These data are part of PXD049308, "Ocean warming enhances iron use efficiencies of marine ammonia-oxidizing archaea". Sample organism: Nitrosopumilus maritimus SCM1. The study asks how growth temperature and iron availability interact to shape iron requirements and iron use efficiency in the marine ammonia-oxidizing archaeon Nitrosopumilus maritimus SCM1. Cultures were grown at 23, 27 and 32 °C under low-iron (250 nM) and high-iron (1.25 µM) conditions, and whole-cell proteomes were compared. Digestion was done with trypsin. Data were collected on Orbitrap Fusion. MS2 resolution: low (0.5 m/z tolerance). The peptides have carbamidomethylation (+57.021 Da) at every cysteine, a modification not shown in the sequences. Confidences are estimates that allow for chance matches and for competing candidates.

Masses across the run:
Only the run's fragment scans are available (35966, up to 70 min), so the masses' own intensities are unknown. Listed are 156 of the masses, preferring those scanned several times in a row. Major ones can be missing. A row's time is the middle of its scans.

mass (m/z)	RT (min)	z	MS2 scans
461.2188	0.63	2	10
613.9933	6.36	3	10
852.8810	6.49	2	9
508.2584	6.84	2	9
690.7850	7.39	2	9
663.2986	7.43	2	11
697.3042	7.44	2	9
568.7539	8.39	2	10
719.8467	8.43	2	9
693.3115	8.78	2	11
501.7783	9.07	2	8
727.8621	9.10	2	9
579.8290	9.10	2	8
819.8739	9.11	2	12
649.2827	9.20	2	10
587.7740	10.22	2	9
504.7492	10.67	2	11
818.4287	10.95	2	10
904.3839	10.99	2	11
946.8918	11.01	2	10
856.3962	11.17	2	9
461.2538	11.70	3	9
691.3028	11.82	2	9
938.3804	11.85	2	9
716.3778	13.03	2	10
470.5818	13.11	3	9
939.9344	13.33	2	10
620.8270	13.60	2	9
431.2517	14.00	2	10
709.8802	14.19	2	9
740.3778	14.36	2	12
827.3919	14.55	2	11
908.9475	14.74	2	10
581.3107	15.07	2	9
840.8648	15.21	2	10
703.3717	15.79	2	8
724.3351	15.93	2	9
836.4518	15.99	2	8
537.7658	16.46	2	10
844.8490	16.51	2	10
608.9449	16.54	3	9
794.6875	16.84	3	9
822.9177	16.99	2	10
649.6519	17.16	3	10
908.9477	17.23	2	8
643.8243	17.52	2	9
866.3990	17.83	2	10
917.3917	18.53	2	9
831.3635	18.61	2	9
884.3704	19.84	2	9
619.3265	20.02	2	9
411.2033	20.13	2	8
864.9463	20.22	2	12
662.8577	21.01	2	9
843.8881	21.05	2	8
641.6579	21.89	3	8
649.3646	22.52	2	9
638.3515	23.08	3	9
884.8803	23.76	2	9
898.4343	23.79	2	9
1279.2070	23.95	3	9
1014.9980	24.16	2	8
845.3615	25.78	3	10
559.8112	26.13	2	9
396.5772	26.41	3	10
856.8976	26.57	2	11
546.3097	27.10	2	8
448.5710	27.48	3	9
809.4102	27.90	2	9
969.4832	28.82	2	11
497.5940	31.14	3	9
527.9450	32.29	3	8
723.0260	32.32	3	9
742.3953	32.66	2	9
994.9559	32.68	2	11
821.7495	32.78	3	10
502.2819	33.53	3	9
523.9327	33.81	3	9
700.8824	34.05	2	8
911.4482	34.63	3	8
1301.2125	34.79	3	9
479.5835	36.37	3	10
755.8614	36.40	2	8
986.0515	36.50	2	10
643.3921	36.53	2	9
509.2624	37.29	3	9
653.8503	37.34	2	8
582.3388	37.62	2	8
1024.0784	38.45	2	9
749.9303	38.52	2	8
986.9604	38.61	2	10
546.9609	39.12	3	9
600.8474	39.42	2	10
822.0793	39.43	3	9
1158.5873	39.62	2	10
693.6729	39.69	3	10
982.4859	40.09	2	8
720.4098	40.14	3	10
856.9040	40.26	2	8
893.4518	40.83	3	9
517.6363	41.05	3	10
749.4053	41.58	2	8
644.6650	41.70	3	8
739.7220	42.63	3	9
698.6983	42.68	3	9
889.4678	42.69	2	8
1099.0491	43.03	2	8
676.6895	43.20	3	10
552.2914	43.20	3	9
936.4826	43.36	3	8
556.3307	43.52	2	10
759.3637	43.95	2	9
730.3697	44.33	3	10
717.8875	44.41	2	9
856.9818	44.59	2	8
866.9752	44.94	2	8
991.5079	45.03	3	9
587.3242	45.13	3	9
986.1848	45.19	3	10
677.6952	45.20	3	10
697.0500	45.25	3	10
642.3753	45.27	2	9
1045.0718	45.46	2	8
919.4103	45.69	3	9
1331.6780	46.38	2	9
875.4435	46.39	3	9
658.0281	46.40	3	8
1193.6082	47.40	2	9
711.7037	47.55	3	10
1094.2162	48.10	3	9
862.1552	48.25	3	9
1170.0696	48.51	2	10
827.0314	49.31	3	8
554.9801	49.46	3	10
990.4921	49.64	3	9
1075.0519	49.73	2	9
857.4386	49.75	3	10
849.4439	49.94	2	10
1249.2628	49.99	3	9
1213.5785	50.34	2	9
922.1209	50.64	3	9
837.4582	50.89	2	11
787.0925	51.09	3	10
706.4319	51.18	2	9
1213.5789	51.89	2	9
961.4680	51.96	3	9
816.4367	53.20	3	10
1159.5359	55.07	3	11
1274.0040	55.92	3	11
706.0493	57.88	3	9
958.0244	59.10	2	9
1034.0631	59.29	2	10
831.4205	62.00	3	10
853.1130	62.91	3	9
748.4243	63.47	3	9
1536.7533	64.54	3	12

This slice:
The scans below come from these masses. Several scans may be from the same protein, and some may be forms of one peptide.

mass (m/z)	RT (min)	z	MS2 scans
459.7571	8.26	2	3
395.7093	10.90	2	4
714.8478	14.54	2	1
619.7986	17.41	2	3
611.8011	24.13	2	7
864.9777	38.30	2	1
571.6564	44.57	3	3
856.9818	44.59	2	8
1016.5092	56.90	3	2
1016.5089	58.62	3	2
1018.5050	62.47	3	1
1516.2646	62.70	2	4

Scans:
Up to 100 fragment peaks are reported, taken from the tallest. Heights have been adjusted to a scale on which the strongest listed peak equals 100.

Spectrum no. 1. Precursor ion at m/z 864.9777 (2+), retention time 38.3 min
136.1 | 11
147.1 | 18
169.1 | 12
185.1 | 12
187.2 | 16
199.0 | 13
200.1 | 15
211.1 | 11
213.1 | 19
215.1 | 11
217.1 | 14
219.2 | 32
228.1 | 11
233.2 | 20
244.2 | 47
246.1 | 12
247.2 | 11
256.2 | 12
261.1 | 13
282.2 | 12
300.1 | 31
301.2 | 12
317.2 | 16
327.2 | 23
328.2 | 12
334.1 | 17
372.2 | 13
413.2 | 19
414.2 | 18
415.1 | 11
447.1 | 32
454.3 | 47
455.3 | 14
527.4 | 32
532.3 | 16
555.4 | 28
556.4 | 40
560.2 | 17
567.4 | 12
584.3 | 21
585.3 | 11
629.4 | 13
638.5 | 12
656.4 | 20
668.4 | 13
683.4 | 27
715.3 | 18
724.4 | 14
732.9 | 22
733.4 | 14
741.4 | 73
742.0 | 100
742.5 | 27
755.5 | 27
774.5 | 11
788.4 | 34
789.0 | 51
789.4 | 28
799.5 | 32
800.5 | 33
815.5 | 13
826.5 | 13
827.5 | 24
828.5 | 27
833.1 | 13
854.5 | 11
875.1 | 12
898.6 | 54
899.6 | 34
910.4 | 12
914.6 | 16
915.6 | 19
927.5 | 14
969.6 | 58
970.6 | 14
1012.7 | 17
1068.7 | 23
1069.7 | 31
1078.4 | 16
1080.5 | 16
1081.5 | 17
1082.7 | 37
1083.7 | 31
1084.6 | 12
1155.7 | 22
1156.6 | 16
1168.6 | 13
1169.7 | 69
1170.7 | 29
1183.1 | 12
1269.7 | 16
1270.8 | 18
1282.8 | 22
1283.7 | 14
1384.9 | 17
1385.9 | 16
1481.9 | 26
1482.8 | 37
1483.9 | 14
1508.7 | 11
Suggested sequence: IADM(ox)LSIDVVEPIAVK
Match probability: 99%
Lower-ranked matches: none in contention
Source protein: Thermosome (Nmar_1577, A9A5Z5)
Fragment ions: 147.1: y1; 185.1: b2; 228.1: y2-H2O; 246.1: y2; 282.2: b3-H2O; 300.1: b3; 317.2: y3; 413.2: y4-NH3; 447.1: b4; 527.4: y5; 532.3: a5; 560.2: b5; 629.4: b6-H2O; 656.4: y6; 755.5: y7; 854.5: y8; 969.6: y9; 970.6: y9 iso1; 1082.7: y10; 1083.7: y10 iso1; 1169.7: y11; 1170.7: y11 iso1; 1282.8: y12; 1283.7: y12 iso1

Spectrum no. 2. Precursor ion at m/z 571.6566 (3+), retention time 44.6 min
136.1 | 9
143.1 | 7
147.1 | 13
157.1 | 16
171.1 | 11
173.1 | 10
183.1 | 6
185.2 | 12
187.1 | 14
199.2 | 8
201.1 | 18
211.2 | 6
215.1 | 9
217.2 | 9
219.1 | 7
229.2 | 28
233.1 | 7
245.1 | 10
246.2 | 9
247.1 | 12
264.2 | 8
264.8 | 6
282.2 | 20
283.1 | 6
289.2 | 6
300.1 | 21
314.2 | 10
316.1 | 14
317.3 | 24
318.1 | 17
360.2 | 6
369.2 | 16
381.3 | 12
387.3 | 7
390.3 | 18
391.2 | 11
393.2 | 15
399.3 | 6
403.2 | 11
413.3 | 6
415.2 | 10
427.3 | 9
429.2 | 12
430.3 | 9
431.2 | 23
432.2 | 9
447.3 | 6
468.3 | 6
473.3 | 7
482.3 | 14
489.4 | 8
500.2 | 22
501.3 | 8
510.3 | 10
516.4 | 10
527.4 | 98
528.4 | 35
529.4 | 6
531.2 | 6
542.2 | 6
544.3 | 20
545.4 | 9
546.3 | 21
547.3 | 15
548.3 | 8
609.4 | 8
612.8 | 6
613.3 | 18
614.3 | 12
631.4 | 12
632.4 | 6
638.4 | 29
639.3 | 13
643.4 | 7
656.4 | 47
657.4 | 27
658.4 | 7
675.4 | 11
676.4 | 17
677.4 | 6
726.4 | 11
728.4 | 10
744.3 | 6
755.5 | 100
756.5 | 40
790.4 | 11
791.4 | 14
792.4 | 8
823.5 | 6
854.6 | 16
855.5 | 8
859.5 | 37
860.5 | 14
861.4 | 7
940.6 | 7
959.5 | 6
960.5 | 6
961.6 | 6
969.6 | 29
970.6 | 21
Relative to scan 1, the neutral mass is about 15.99 Da lighter. Shared peaks include that scan's b3, y1, y3, y5, y6, y7, y8 and y9. Moved by the same mass: that scan's b4 to 431.2, b5 to 544.3.
Suggested sequence: IADMLSIDVVEPIAVK
Match probability: 99%
Lower-ranked matches: none in contention
Source protein: Thermosome (Nmar_1577, A9A5Z5)
Fragment ions: 147.1: y1; 185.2: b2; 229.2: y2-NH3; 264.2: y5^2+; 282.2: b3-H2O; 300.1: b3; 317.3: y3; 403.2: a4; 431.2: b4; 432.2: b4 iso1; 516.4: a5; 527.4: y5; 528.4: y5 iso1; 544.3: b5; 545.4: b5 iso1; 613.3: b6-H2O; 631.4: b6; 632.4: b6 iso1; 638.4: y6-H2O; 639.3: y6-H2O iso1; 656.4: y6; 657.4: y6 iso1; 726.4: b7-H2O; 744.3: b7; 755.5: y7; 756.5: y7 iso1; 854.6: y8; 855.5: y8 iso1; 859.5: b8; 860.5: b8 iso1; 940.6: b9-H2O; 969.6: y9; 970.6: y9 iso1

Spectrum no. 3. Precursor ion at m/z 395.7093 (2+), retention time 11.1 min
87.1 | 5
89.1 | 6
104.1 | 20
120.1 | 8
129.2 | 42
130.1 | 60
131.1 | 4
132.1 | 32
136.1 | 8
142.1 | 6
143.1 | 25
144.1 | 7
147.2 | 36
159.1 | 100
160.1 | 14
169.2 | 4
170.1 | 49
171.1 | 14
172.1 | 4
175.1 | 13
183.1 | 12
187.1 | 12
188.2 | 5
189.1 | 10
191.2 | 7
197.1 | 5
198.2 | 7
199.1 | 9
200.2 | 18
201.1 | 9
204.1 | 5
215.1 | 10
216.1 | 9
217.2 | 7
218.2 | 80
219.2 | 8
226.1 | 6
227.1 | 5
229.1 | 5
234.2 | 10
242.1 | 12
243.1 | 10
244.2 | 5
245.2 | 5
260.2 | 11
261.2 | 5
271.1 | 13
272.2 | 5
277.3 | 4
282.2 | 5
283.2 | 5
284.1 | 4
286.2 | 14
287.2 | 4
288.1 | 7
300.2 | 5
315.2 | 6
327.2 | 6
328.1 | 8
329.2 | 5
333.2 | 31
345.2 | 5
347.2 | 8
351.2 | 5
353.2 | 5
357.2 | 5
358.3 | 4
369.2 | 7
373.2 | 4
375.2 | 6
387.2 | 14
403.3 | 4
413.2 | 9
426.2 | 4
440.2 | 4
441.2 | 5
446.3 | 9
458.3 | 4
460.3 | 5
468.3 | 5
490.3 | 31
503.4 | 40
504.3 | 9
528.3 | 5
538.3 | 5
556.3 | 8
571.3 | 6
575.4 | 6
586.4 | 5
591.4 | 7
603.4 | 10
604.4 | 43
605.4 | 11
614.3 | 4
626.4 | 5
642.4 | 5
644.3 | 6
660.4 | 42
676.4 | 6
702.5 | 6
Suggested sequence: WTGIDAK
Match probability: 99%
Lower-ranked matches: none in contention
Source protein: Thermosome (Nmar_1577, A9A5Z5)
Fragment ions: 129.2: y1-H2O; 130.1: y1-NH3; 147.2: y1; 200.2: y2-H2O; 218.2: y2; 260.2: a2; 288.1: b2; 315.2: y3-H2O; 327.2: b3-H2O; 333.2: y3; 345.2: b3; 440.2: b4-H2O; 446.3: y4; 458.3: b4; 503.4: y5; 504.3: y5 iso1; 586.4: y6-H2O; 604.4: y6; 605.4: y6 iso1; 626.4: b6-H2O; 644.3: b6

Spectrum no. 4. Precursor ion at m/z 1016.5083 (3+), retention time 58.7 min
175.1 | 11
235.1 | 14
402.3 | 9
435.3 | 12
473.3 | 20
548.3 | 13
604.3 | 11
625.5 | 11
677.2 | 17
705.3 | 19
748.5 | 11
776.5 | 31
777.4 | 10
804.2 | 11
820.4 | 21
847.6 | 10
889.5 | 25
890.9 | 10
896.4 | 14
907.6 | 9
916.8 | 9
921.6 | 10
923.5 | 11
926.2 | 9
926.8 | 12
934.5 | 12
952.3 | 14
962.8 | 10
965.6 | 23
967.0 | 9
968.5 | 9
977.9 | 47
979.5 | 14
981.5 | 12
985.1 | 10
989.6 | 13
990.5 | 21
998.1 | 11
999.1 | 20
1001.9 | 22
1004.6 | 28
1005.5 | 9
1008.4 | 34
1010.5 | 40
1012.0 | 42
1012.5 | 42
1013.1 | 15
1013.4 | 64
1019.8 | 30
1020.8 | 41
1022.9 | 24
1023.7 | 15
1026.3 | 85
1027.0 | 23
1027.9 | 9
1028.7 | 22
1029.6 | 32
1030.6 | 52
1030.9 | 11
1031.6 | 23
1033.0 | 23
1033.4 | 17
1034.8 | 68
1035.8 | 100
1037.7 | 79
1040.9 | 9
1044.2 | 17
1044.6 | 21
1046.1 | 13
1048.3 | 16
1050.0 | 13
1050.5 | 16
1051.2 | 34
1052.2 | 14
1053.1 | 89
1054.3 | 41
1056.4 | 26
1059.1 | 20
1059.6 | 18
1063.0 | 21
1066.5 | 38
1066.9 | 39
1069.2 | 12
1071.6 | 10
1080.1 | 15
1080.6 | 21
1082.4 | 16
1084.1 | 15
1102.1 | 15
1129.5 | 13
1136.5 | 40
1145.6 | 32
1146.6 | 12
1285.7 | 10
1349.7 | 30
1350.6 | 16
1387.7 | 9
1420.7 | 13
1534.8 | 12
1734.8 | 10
Suggested sequence: YAEALEVIPLTIAENAGM(ox)DPIDTMANLR
Match probability: 99%
Lower-ranked matches: none in contention
Source protein: Thermosome (Nmar_1577, A9A5Z5)
Fragment ions: 175.1: y1; 235.1: b2; 402.3: y3; 435.3: b4; 473.3: y4; 548.3: b5; 604.3: y5; 677.2: b6; 705.3: y6; 748.5: b14-H2O^2+ or a7; 776.5: b7; 777.4: b7 iso1; 820.4: y7; 889.5: b8; 952.3: b18^2+; 968.5: b9-H2O; 1010.5: precursor-H2O^3+; 1030.6: y9; 1080.1: y20^2+; 1136.5: y21^2+; 1145.6: y10; 1146.6: y10 iso1; 1349.7: y12; 1350.6: y12 iso1; 1420.7: y13; 1534.8: y14; 1734.8: y16

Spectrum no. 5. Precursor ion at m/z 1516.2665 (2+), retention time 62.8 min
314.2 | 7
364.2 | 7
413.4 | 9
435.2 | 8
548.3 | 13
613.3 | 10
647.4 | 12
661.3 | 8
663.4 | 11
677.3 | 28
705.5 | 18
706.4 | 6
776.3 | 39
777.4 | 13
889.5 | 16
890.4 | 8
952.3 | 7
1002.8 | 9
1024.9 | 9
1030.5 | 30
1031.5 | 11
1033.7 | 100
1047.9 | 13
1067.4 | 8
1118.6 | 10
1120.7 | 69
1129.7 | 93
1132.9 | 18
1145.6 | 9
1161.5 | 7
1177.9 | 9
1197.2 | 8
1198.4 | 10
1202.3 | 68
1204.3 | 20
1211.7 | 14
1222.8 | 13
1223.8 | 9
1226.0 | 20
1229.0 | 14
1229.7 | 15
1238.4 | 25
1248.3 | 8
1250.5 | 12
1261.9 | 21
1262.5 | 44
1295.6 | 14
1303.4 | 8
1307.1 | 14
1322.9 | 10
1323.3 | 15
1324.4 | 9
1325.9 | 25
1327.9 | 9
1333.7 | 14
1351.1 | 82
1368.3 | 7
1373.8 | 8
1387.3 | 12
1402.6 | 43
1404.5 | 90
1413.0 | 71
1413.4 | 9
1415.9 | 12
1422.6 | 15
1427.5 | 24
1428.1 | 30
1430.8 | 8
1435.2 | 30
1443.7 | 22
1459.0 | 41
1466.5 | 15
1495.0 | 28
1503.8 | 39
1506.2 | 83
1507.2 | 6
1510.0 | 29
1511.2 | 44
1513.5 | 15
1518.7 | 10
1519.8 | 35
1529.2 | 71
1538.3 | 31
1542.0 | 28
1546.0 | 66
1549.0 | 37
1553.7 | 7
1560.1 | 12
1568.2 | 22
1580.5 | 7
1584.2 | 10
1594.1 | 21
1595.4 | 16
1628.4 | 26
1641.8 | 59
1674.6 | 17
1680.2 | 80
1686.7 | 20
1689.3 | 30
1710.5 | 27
Relative to scan 4, this peptide measures about 15.98 Da lighter. Recurring here: scan 4's b4, b5, b6, b7, b8, y6, y9 and y10. Shifted by that mass: that scan's y12 to 1333.7, y13 to 1404.5, y14 to 1518.7.
Suggested sequence: YAEALEVIPLTIAENAGMDPIDTMANLR
Match probability: 90%
Lower-ranked matches: none in contention
Source protein: Thermosome (Nmar_1577, A9A5Z5)
Fragment ions: 364.2: b3; 435.2: b4; 548.3: b5; 677.3: b6; 705.5: y6; 706.4: y6 iso1; 776.3: b7; 777.4: b7 iso1; 889.5: b8; 890.4: b8 iso1; 1030.5: y9; 1031.5: y9 iso1; 1145.6: y10; 1295.6: b12-H2O; 1333.7: y12; 1404.5: y13; 1518.7: y14

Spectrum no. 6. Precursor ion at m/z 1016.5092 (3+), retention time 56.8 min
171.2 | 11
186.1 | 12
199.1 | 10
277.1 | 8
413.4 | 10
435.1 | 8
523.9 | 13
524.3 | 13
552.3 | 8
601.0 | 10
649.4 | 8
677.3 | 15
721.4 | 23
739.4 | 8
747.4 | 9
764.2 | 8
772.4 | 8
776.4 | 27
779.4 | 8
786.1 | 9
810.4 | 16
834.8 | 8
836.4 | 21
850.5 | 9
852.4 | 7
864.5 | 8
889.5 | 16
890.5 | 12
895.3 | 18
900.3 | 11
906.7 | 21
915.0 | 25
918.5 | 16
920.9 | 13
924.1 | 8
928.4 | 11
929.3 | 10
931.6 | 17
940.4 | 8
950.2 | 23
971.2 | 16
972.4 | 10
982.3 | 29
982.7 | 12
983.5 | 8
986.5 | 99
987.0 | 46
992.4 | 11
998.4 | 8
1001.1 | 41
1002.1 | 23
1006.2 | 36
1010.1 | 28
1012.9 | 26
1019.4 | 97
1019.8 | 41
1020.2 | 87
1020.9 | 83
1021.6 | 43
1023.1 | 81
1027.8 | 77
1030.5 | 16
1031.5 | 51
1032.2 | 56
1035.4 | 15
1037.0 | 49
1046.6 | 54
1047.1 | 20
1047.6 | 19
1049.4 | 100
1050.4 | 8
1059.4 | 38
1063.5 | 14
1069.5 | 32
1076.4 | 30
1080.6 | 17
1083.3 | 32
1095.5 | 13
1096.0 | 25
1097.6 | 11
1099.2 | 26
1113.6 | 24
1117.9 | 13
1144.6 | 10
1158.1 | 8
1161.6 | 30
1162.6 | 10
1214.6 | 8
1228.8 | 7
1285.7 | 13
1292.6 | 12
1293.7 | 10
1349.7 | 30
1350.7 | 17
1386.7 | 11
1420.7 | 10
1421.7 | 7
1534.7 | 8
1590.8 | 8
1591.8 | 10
The same precursor as scan 4, but 2 min earlier. A modification may sit on another residue here, which would move the fragments between the two sites. The peaks in common include that scan's b4, b6, b7, b8, y12, y13 and y14.
Suggested sequence: YAEALEVIPLTIAENAGMDPIDTM(ox)ANLR
Match probability: 99%
Lower-ranked matches: none in contention
Source protein: Thermosome (Nmar_1577, A9A5Z5)
Fragment ions: 435.1: b4; 523.9: y9^2+; 649.4: a6; 677.3: b6; 721.4: y6; 776.4: b7; 836.4: y7; 889.5: b8; 890.5: b8 iso1; 986.5: b9; 1031.5: y19^2+; 1046.6: y9; 1097.6: b21-H2O^2+; 1144.6: y10-NH3; 1161.6: y10; 1162.6: y10 iso1; 1214.6: b23^2+; 1292.6: y11; 1293.7: y11 iso1; 1349.7: y12; 1350.7: y12 iso1; 1420.7: y13; 1421.7: y13 iso1; 1534.7: y14

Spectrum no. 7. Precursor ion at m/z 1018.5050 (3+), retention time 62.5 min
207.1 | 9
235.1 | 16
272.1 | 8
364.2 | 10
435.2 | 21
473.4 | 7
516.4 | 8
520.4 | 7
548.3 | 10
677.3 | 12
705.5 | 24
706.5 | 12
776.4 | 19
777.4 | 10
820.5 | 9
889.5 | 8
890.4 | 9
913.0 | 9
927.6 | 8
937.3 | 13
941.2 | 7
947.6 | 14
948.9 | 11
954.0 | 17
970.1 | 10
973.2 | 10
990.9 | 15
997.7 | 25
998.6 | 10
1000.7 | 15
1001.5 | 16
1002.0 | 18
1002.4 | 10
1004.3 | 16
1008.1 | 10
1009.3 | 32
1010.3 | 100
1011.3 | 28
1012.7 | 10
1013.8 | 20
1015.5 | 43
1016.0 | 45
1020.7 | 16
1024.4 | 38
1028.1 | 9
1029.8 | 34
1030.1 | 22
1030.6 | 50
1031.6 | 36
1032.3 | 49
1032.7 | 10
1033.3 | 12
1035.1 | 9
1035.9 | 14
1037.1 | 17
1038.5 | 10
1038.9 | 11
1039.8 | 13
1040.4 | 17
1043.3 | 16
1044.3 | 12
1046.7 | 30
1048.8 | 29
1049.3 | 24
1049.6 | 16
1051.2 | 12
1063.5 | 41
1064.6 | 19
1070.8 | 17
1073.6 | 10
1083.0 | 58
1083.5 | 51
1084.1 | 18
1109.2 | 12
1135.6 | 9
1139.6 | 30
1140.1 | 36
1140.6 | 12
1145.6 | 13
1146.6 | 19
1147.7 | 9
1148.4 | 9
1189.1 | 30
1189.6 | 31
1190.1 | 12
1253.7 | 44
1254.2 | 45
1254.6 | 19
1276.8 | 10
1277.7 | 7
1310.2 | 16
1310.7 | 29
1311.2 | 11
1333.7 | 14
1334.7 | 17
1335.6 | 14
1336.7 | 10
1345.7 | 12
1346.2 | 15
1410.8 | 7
Against scan 5, the neutral mass is about 21.97 Da heavier. Recurring here: scan 5's b4, b5, b6, b7, y6, y9, y10 and y12.
Suggested sequence: YAEALEVIPLTIAENAGMDPIDTMANLR plus a sodium ion in place of a proton (+21.982 Da), site not determined
Match probability: 90%
Lower-ranked matches: none in contention
Source protein: Thermosome (Nmar_1577, A9A5Z5)
Fragment ions: 207.1: a2; 235.1: b2; 364.2: b3; 435.2: b4; 473.4: y4; 520.4: a5; 548.3: b5; 677.3: b6; 705.5: y6; 706.5: y6 iso1; 776.4: b7; 777.4: b7 iso1; 820.5: y7; 889.5: b8 or b17^2+; 927.6: y17^2+; 1030.6: y9; 1031.6: y9 iso1; 1083.0: y20^2+; 1139.6: y21^2+; 1145.6: y10; 1189.1: y22^2+; 1253.7: y23^2+; 1276.8: y11; 1277.7: y11 iso1; 1310.2: y24^2+; 1333.7: y12; 1345.7: y25^2+

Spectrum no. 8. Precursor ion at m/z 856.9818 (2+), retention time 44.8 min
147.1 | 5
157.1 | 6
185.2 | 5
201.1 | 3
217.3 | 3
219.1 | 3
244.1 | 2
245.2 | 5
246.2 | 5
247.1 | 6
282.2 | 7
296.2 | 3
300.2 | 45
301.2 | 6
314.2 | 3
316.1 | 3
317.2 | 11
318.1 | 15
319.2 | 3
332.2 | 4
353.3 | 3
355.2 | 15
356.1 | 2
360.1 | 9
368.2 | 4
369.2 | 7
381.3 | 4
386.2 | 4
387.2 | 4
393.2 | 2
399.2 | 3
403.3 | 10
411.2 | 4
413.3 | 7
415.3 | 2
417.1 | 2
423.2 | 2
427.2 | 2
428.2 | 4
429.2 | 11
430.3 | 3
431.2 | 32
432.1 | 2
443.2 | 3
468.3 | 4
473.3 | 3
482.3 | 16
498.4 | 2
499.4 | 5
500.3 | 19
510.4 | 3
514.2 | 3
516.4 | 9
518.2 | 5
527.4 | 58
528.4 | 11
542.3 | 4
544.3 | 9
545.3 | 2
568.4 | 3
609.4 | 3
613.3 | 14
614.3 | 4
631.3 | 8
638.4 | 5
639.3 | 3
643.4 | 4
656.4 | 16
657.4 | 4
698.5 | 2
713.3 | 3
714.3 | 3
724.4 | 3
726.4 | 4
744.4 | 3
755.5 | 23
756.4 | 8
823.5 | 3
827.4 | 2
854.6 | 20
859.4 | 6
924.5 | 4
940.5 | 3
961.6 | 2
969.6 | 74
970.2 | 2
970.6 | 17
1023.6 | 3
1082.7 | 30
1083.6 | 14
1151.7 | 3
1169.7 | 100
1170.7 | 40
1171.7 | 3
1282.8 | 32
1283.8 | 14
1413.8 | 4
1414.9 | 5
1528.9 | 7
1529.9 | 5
Same neutral mass as scan 2, in a different charge state and at about the same time. Shared peaks include scan 2's b8, y1, y3, y5, y6, y7, y8 and y9.
Suggested sequence: IADMLSIDVVEPIAVK
Match probability: 99%
Lower-ranked matches: none in contention
Source protein: Thermosome (Nmar_1577, A9A5Z5)
Fragment ions: 147.1: y1; 185.2: b2; 246.2: y2; 282.2: b3-H2O; 300.2: b3; 317.2: y3; 403.3: a4; 431.2: b4; 432.1: b4 iso1; 510.4: y5-NH3; 516.4: a5; 527.4: y5; 528.4: y5 iso1; 544.3: b5; 545.3: b5 iso1; 613.3: b6-H2O; 614.3: b6-H2O iso1; 631.3: b6; 638.4: y6-H2O; 656.4: y6; 657.4: y6 iso1; 726.4: b7-H2O; 744.4: b7; 755.5: y7; 756.4: y7 iso1; 854.6: y8; 859.4: b8; 940.5: b9-H2O; 969.6: y9; 1082.7: y10; 1083.6: y10 iso1; 1151.7: y11-H2O; 1169.7: y11; 1170.7: y11 iso1; 1282.8: y12; 1413.8: y13; 1528.9: y14; 1529.9: y14 iso1

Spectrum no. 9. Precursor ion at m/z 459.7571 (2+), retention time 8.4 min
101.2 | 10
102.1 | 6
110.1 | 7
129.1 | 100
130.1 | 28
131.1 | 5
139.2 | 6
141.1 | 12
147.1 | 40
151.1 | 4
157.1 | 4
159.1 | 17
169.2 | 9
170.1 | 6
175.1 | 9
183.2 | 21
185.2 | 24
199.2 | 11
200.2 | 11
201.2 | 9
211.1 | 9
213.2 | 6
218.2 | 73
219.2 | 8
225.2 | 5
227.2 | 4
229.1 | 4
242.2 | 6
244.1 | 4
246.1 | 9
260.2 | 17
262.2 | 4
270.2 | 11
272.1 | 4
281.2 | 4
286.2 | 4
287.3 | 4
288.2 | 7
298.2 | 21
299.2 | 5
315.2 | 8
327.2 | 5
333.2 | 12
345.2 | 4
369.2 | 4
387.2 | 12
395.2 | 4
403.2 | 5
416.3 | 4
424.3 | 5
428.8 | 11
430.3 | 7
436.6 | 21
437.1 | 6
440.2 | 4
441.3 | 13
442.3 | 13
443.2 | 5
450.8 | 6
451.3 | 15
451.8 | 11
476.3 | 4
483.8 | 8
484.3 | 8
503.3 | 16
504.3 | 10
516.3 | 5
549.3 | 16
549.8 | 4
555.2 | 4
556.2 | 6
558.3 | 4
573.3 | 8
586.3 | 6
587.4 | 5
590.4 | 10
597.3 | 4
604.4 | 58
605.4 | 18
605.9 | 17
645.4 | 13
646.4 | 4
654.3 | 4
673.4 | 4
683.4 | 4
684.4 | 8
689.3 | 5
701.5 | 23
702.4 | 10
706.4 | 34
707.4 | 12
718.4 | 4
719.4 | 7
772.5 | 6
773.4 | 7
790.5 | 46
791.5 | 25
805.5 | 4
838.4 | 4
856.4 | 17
Relative to scan 3, this peptide measures about 128.10 Da heavier. Recurring here: scan 3's y1, y2, y3, y5 and y6. Moved by the same mass: that scan's b2 to 416.3 (b3 here).
Suggested sequence: KWTGIDAK
Match probability: 99%
Lower-ranked matches: none in contention
Source protein: Thermosome (Nmar_1577, A9A5Z5)
Fragment ions: 101.2: a1; 129.1: y1-H2O; 147.1: y1; 159.1: imm W; 218.2: y2; 287.3: a2; 298.2: b2-NH3; 315.2: b2; 333.2: y3; 416.3: b3; 503.3: y5; 604.4: y6; 605.4: y6 iso1; 673.4: a6; 683.4: b6-H2O; 684.4: b6-NH3; 701.5: b6; 702.4: b6 iso1; 773.4: y7-NH3; 790.5: y7; 791.5: y7 iso1

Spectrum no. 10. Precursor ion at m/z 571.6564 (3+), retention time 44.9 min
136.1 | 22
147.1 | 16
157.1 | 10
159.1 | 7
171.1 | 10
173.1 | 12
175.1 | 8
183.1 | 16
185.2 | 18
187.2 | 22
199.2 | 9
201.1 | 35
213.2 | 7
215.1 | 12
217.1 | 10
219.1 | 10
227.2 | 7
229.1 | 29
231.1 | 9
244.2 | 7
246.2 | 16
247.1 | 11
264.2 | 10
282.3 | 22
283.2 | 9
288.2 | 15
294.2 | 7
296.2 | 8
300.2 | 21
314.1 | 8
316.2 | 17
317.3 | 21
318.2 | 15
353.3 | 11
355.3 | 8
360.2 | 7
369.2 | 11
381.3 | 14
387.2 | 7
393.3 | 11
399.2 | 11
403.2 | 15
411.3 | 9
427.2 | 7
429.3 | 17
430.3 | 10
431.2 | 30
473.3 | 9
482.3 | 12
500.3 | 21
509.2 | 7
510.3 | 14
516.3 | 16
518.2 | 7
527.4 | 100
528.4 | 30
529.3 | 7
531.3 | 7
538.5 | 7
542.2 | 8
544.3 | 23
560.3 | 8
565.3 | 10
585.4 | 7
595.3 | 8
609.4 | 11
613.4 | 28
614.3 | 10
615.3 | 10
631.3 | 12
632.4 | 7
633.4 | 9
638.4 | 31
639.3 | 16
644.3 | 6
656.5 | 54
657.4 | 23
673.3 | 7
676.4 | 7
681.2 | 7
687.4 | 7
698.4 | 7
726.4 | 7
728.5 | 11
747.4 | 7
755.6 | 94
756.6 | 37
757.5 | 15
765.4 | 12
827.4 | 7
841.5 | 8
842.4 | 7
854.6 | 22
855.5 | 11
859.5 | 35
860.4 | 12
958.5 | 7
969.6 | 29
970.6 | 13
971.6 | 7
Same precursor as scan 2 and at about the same time. Shared peaks include that scan's b8, y1, y3, y5, y6, y7, y8 and y9.
Suggested sequence: IADMLSIDVVEPIAVK
Match probability: 99%
Lower-ranked matches: none in contention
Source protein: Thermosome (Nmar_1577, A9A5Z5)
Fragment ions: 147.1: y1; 157.1: a2; 185.2: b2; 246.2: y2; 300.2: b3; 317.3: y3; 431.2: b4; 516.3: a5; 527.4: y5; 528.4: y5 iso1; 544.3: b5; 613.4: b6-H2O; 614.3: b6-H2O iso1; 631.3: b6; 638.4: y6-H2O; 639.3: y6-H2O iso1; 656.5: y6; 657.4: y6 iso1; 726.4: b7-H2O; 755.6: y7; 756.6: y7 iso1; 841.5: b8-H2O; 854.6: y8; 855.5: y8 iso1; 859.5: b8; 860.4: b8 iso1; 958.5: b9; 969.6: y9; 970.6: y9 iso1

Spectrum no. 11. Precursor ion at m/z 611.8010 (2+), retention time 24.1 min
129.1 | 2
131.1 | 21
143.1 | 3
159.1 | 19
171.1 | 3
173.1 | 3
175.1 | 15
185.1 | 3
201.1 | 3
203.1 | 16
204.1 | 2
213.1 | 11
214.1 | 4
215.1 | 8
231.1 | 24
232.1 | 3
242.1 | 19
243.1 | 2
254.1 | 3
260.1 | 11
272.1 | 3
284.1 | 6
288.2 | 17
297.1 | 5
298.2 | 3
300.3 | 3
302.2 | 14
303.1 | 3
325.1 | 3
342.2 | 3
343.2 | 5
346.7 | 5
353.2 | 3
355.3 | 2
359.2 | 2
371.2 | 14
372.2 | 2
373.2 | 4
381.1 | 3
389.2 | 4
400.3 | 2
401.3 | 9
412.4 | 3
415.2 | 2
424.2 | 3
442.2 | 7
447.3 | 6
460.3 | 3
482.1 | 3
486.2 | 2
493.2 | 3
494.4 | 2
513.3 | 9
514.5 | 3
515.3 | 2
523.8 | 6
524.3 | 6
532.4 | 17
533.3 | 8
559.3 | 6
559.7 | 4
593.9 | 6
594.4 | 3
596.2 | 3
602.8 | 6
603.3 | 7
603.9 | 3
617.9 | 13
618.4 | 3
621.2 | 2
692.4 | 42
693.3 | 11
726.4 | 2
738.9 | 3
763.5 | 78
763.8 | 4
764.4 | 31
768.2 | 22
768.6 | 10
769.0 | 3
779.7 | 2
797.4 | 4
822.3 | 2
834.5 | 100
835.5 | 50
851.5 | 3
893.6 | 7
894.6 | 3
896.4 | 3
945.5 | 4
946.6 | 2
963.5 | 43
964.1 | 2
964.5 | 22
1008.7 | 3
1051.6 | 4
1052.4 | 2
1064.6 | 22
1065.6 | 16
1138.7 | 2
Suggested sequence: SATEAACMILR
Match probability: 99%
Lower-ranked matches: none in contention
Source protein: Thermosome (Nmar_1577, A9A5Z5)
Fragment ions: 131.1: a2; 159.1: b2; 175.1: y1; 242.1: b3-H2O; 260.1: b3; 288.2: y2; 371.2: b4-H2O; 389.2: b4; 401.3: y3; 442.2: b5-H2O; 460.3: b5; 513.3: b6-H2O; 514.5: b6-H2O iso1; 532.4: y4; 533.3: y4 iso1; 692.4: y5; 693.3: y5 iso1; 763.5: y6; 822.3: b8; 834.5: y7; 835.5: y7 iso1; 945.5: y8-H2O; 963.5: y8; 1064.6: y9; 1065.6: y9 iso1

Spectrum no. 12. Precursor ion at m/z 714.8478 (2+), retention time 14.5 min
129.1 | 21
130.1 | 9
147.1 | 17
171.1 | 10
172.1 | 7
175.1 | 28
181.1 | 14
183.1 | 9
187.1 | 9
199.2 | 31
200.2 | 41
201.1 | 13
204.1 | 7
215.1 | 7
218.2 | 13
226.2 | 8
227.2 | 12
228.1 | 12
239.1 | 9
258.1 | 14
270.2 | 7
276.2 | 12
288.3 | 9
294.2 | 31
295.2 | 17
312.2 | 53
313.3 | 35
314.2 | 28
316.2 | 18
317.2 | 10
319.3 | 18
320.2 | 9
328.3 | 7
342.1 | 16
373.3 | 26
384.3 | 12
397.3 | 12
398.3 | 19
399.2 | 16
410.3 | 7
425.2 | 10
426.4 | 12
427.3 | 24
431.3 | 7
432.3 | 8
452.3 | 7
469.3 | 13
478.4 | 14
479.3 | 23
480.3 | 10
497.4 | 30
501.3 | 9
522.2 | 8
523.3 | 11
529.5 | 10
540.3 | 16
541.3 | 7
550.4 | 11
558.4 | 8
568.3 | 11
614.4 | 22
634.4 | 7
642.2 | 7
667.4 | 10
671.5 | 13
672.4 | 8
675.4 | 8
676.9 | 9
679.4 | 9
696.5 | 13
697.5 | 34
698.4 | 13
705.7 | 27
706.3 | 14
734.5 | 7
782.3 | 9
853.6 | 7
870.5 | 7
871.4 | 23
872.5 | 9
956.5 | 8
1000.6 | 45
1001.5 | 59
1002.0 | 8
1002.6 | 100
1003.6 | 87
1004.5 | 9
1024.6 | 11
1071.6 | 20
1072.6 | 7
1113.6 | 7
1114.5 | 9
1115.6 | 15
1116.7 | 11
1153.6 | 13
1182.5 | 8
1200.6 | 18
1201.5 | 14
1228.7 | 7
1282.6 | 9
Suggested sequence: SDLLEHSEIEEK
Match probability: 85%
Lower-ranked matches: SLDLEHSEIEEK (15%)
Two adjacent residues could be the other way round.
Source protein: GTPase HflX (hflX, A9A623)
Fragment ions for the leading candidate: 129.1: y1-H2O; 147.1: y1; 175.1: a2; 258.1: y2-H2O; 276.2: y2; 288.3: a3; 316.2: b3; 540.3: b5-H2O; 541.3: b5-H2O iso1; 558.4: b5; 671.5: y11^2+; 734.5: y6; 782.3: b7; 853.6: y7-H2O; 871.4: y7; 872.5: y7 iso1; 1000.6: y8; 1024.6: b9; 1113.6: y9; 1153.6: b10; 1282.6: b11

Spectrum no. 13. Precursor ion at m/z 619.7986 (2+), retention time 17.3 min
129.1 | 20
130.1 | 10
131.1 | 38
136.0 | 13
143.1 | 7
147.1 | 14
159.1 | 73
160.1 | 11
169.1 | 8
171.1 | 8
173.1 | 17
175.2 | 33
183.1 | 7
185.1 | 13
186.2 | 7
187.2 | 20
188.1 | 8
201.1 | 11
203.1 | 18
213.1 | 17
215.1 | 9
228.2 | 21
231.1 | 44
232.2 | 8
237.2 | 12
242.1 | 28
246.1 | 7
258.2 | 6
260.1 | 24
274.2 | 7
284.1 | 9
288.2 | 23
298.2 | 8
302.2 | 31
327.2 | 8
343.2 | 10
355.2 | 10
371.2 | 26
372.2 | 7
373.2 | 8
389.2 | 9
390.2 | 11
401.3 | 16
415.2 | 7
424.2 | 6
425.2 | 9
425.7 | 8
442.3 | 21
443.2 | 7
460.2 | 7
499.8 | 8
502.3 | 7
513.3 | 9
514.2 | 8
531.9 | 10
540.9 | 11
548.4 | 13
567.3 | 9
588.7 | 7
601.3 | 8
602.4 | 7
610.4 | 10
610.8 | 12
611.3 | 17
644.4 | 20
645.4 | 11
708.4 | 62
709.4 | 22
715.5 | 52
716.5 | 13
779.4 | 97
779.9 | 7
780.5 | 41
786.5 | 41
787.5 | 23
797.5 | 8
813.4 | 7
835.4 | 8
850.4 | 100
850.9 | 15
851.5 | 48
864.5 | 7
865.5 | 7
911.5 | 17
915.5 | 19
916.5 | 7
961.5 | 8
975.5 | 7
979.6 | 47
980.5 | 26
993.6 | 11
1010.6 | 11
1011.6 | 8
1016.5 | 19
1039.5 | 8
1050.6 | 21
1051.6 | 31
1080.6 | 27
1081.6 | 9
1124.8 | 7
Relative to scan 11, this peptide measures about 16.00 Da heavier. The peaks in common include scan 11's b2, b3, b4, b5, y1, y2 and y3. Shifted by that mass: that scan's y4 to 548.4, y5 to 708.4, y6 to 779.4, y7 to 850.4, y8 to 979.6.
Suggested sequence: SATEAACM(ox)ILR
Match probability: 99%
Lower-ranked matches: none in contention
Source protein: Thermosome (Nmar_1577, A9A5Z5)
Fragment ions: 131.1: a2; 159.1: b2; 175.2: y1; 242.1: b3-H2O; 260.1: b3; 288.2: y2; 371.2: b4-H2O; 389.2: b4; 390.2: y6^2+; 401.3: y3; 442.3: b5-H2O; 460.2: b5; 513.3: b6-H2O; 540.9: y9^2+; 548.4: y4; 610.8: precursor-H2O^2+; 708.4: y5; 709.4: y5 iso1; 779.4: y6; 850.4: y7; 961.5: y8-H2O; 979.6: y8; 980.5: y8 iso1; 1080.6: y9; 1081.6: y9 iso1

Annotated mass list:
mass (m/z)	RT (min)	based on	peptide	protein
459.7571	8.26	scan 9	KWTGIDAK	Thermosome (A9A5Z5)
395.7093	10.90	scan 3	WTGIDAK	Thermosome (A9A5Z5)
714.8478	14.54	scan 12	SDLLEHSEIEEK	hflX
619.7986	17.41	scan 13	SATEAACM(ox)ILR	Thermosome (A9A5Z5)
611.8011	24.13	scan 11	SATEAACMILR	Thermosome (A9A5Z5)
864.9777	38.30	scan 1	IADM(ox)LSIDVVEPIAVK	Thermosome (A9A5Z5)
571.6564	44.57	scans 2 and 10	IADMLSIDVVEPIAVK	Thermosome (A9A5Z5)
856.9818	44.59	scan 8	IADMLSIDVVEPIAVK	Thermosome (A9A5Z5)
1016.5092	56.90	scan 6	YAEALEVIPLTIAENAGMDPIDTM(ox)ANLR	Thermosome (A9A5Z5)
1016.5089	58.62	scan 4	YAEALEVIPLTIAENAGM(ox)DPIDTMANLR	Thermosome (A9A5Z5)
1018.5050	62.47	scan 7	YAEALEVIPLTIAENAGMDPIDTMANLR plus a sodium ion in place of a proton (+21.982 Da), site not determined	Thermosome (A9A5Z5)
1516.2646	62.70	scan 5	YAEALEVIPLTIAENAGMDPIDTMANLR	Thermosome (A9A5Z5)

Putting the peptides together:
- Scans 1, 2, 3, 4, 5, 6, 7, 8, 9, 10, 11 and 13: 5 peptides of Thermosome (Nmar_1577, A9A5Z5). These scans cover residues 443-470, 478-485, 489-504 and 510-520 of its 540 residues.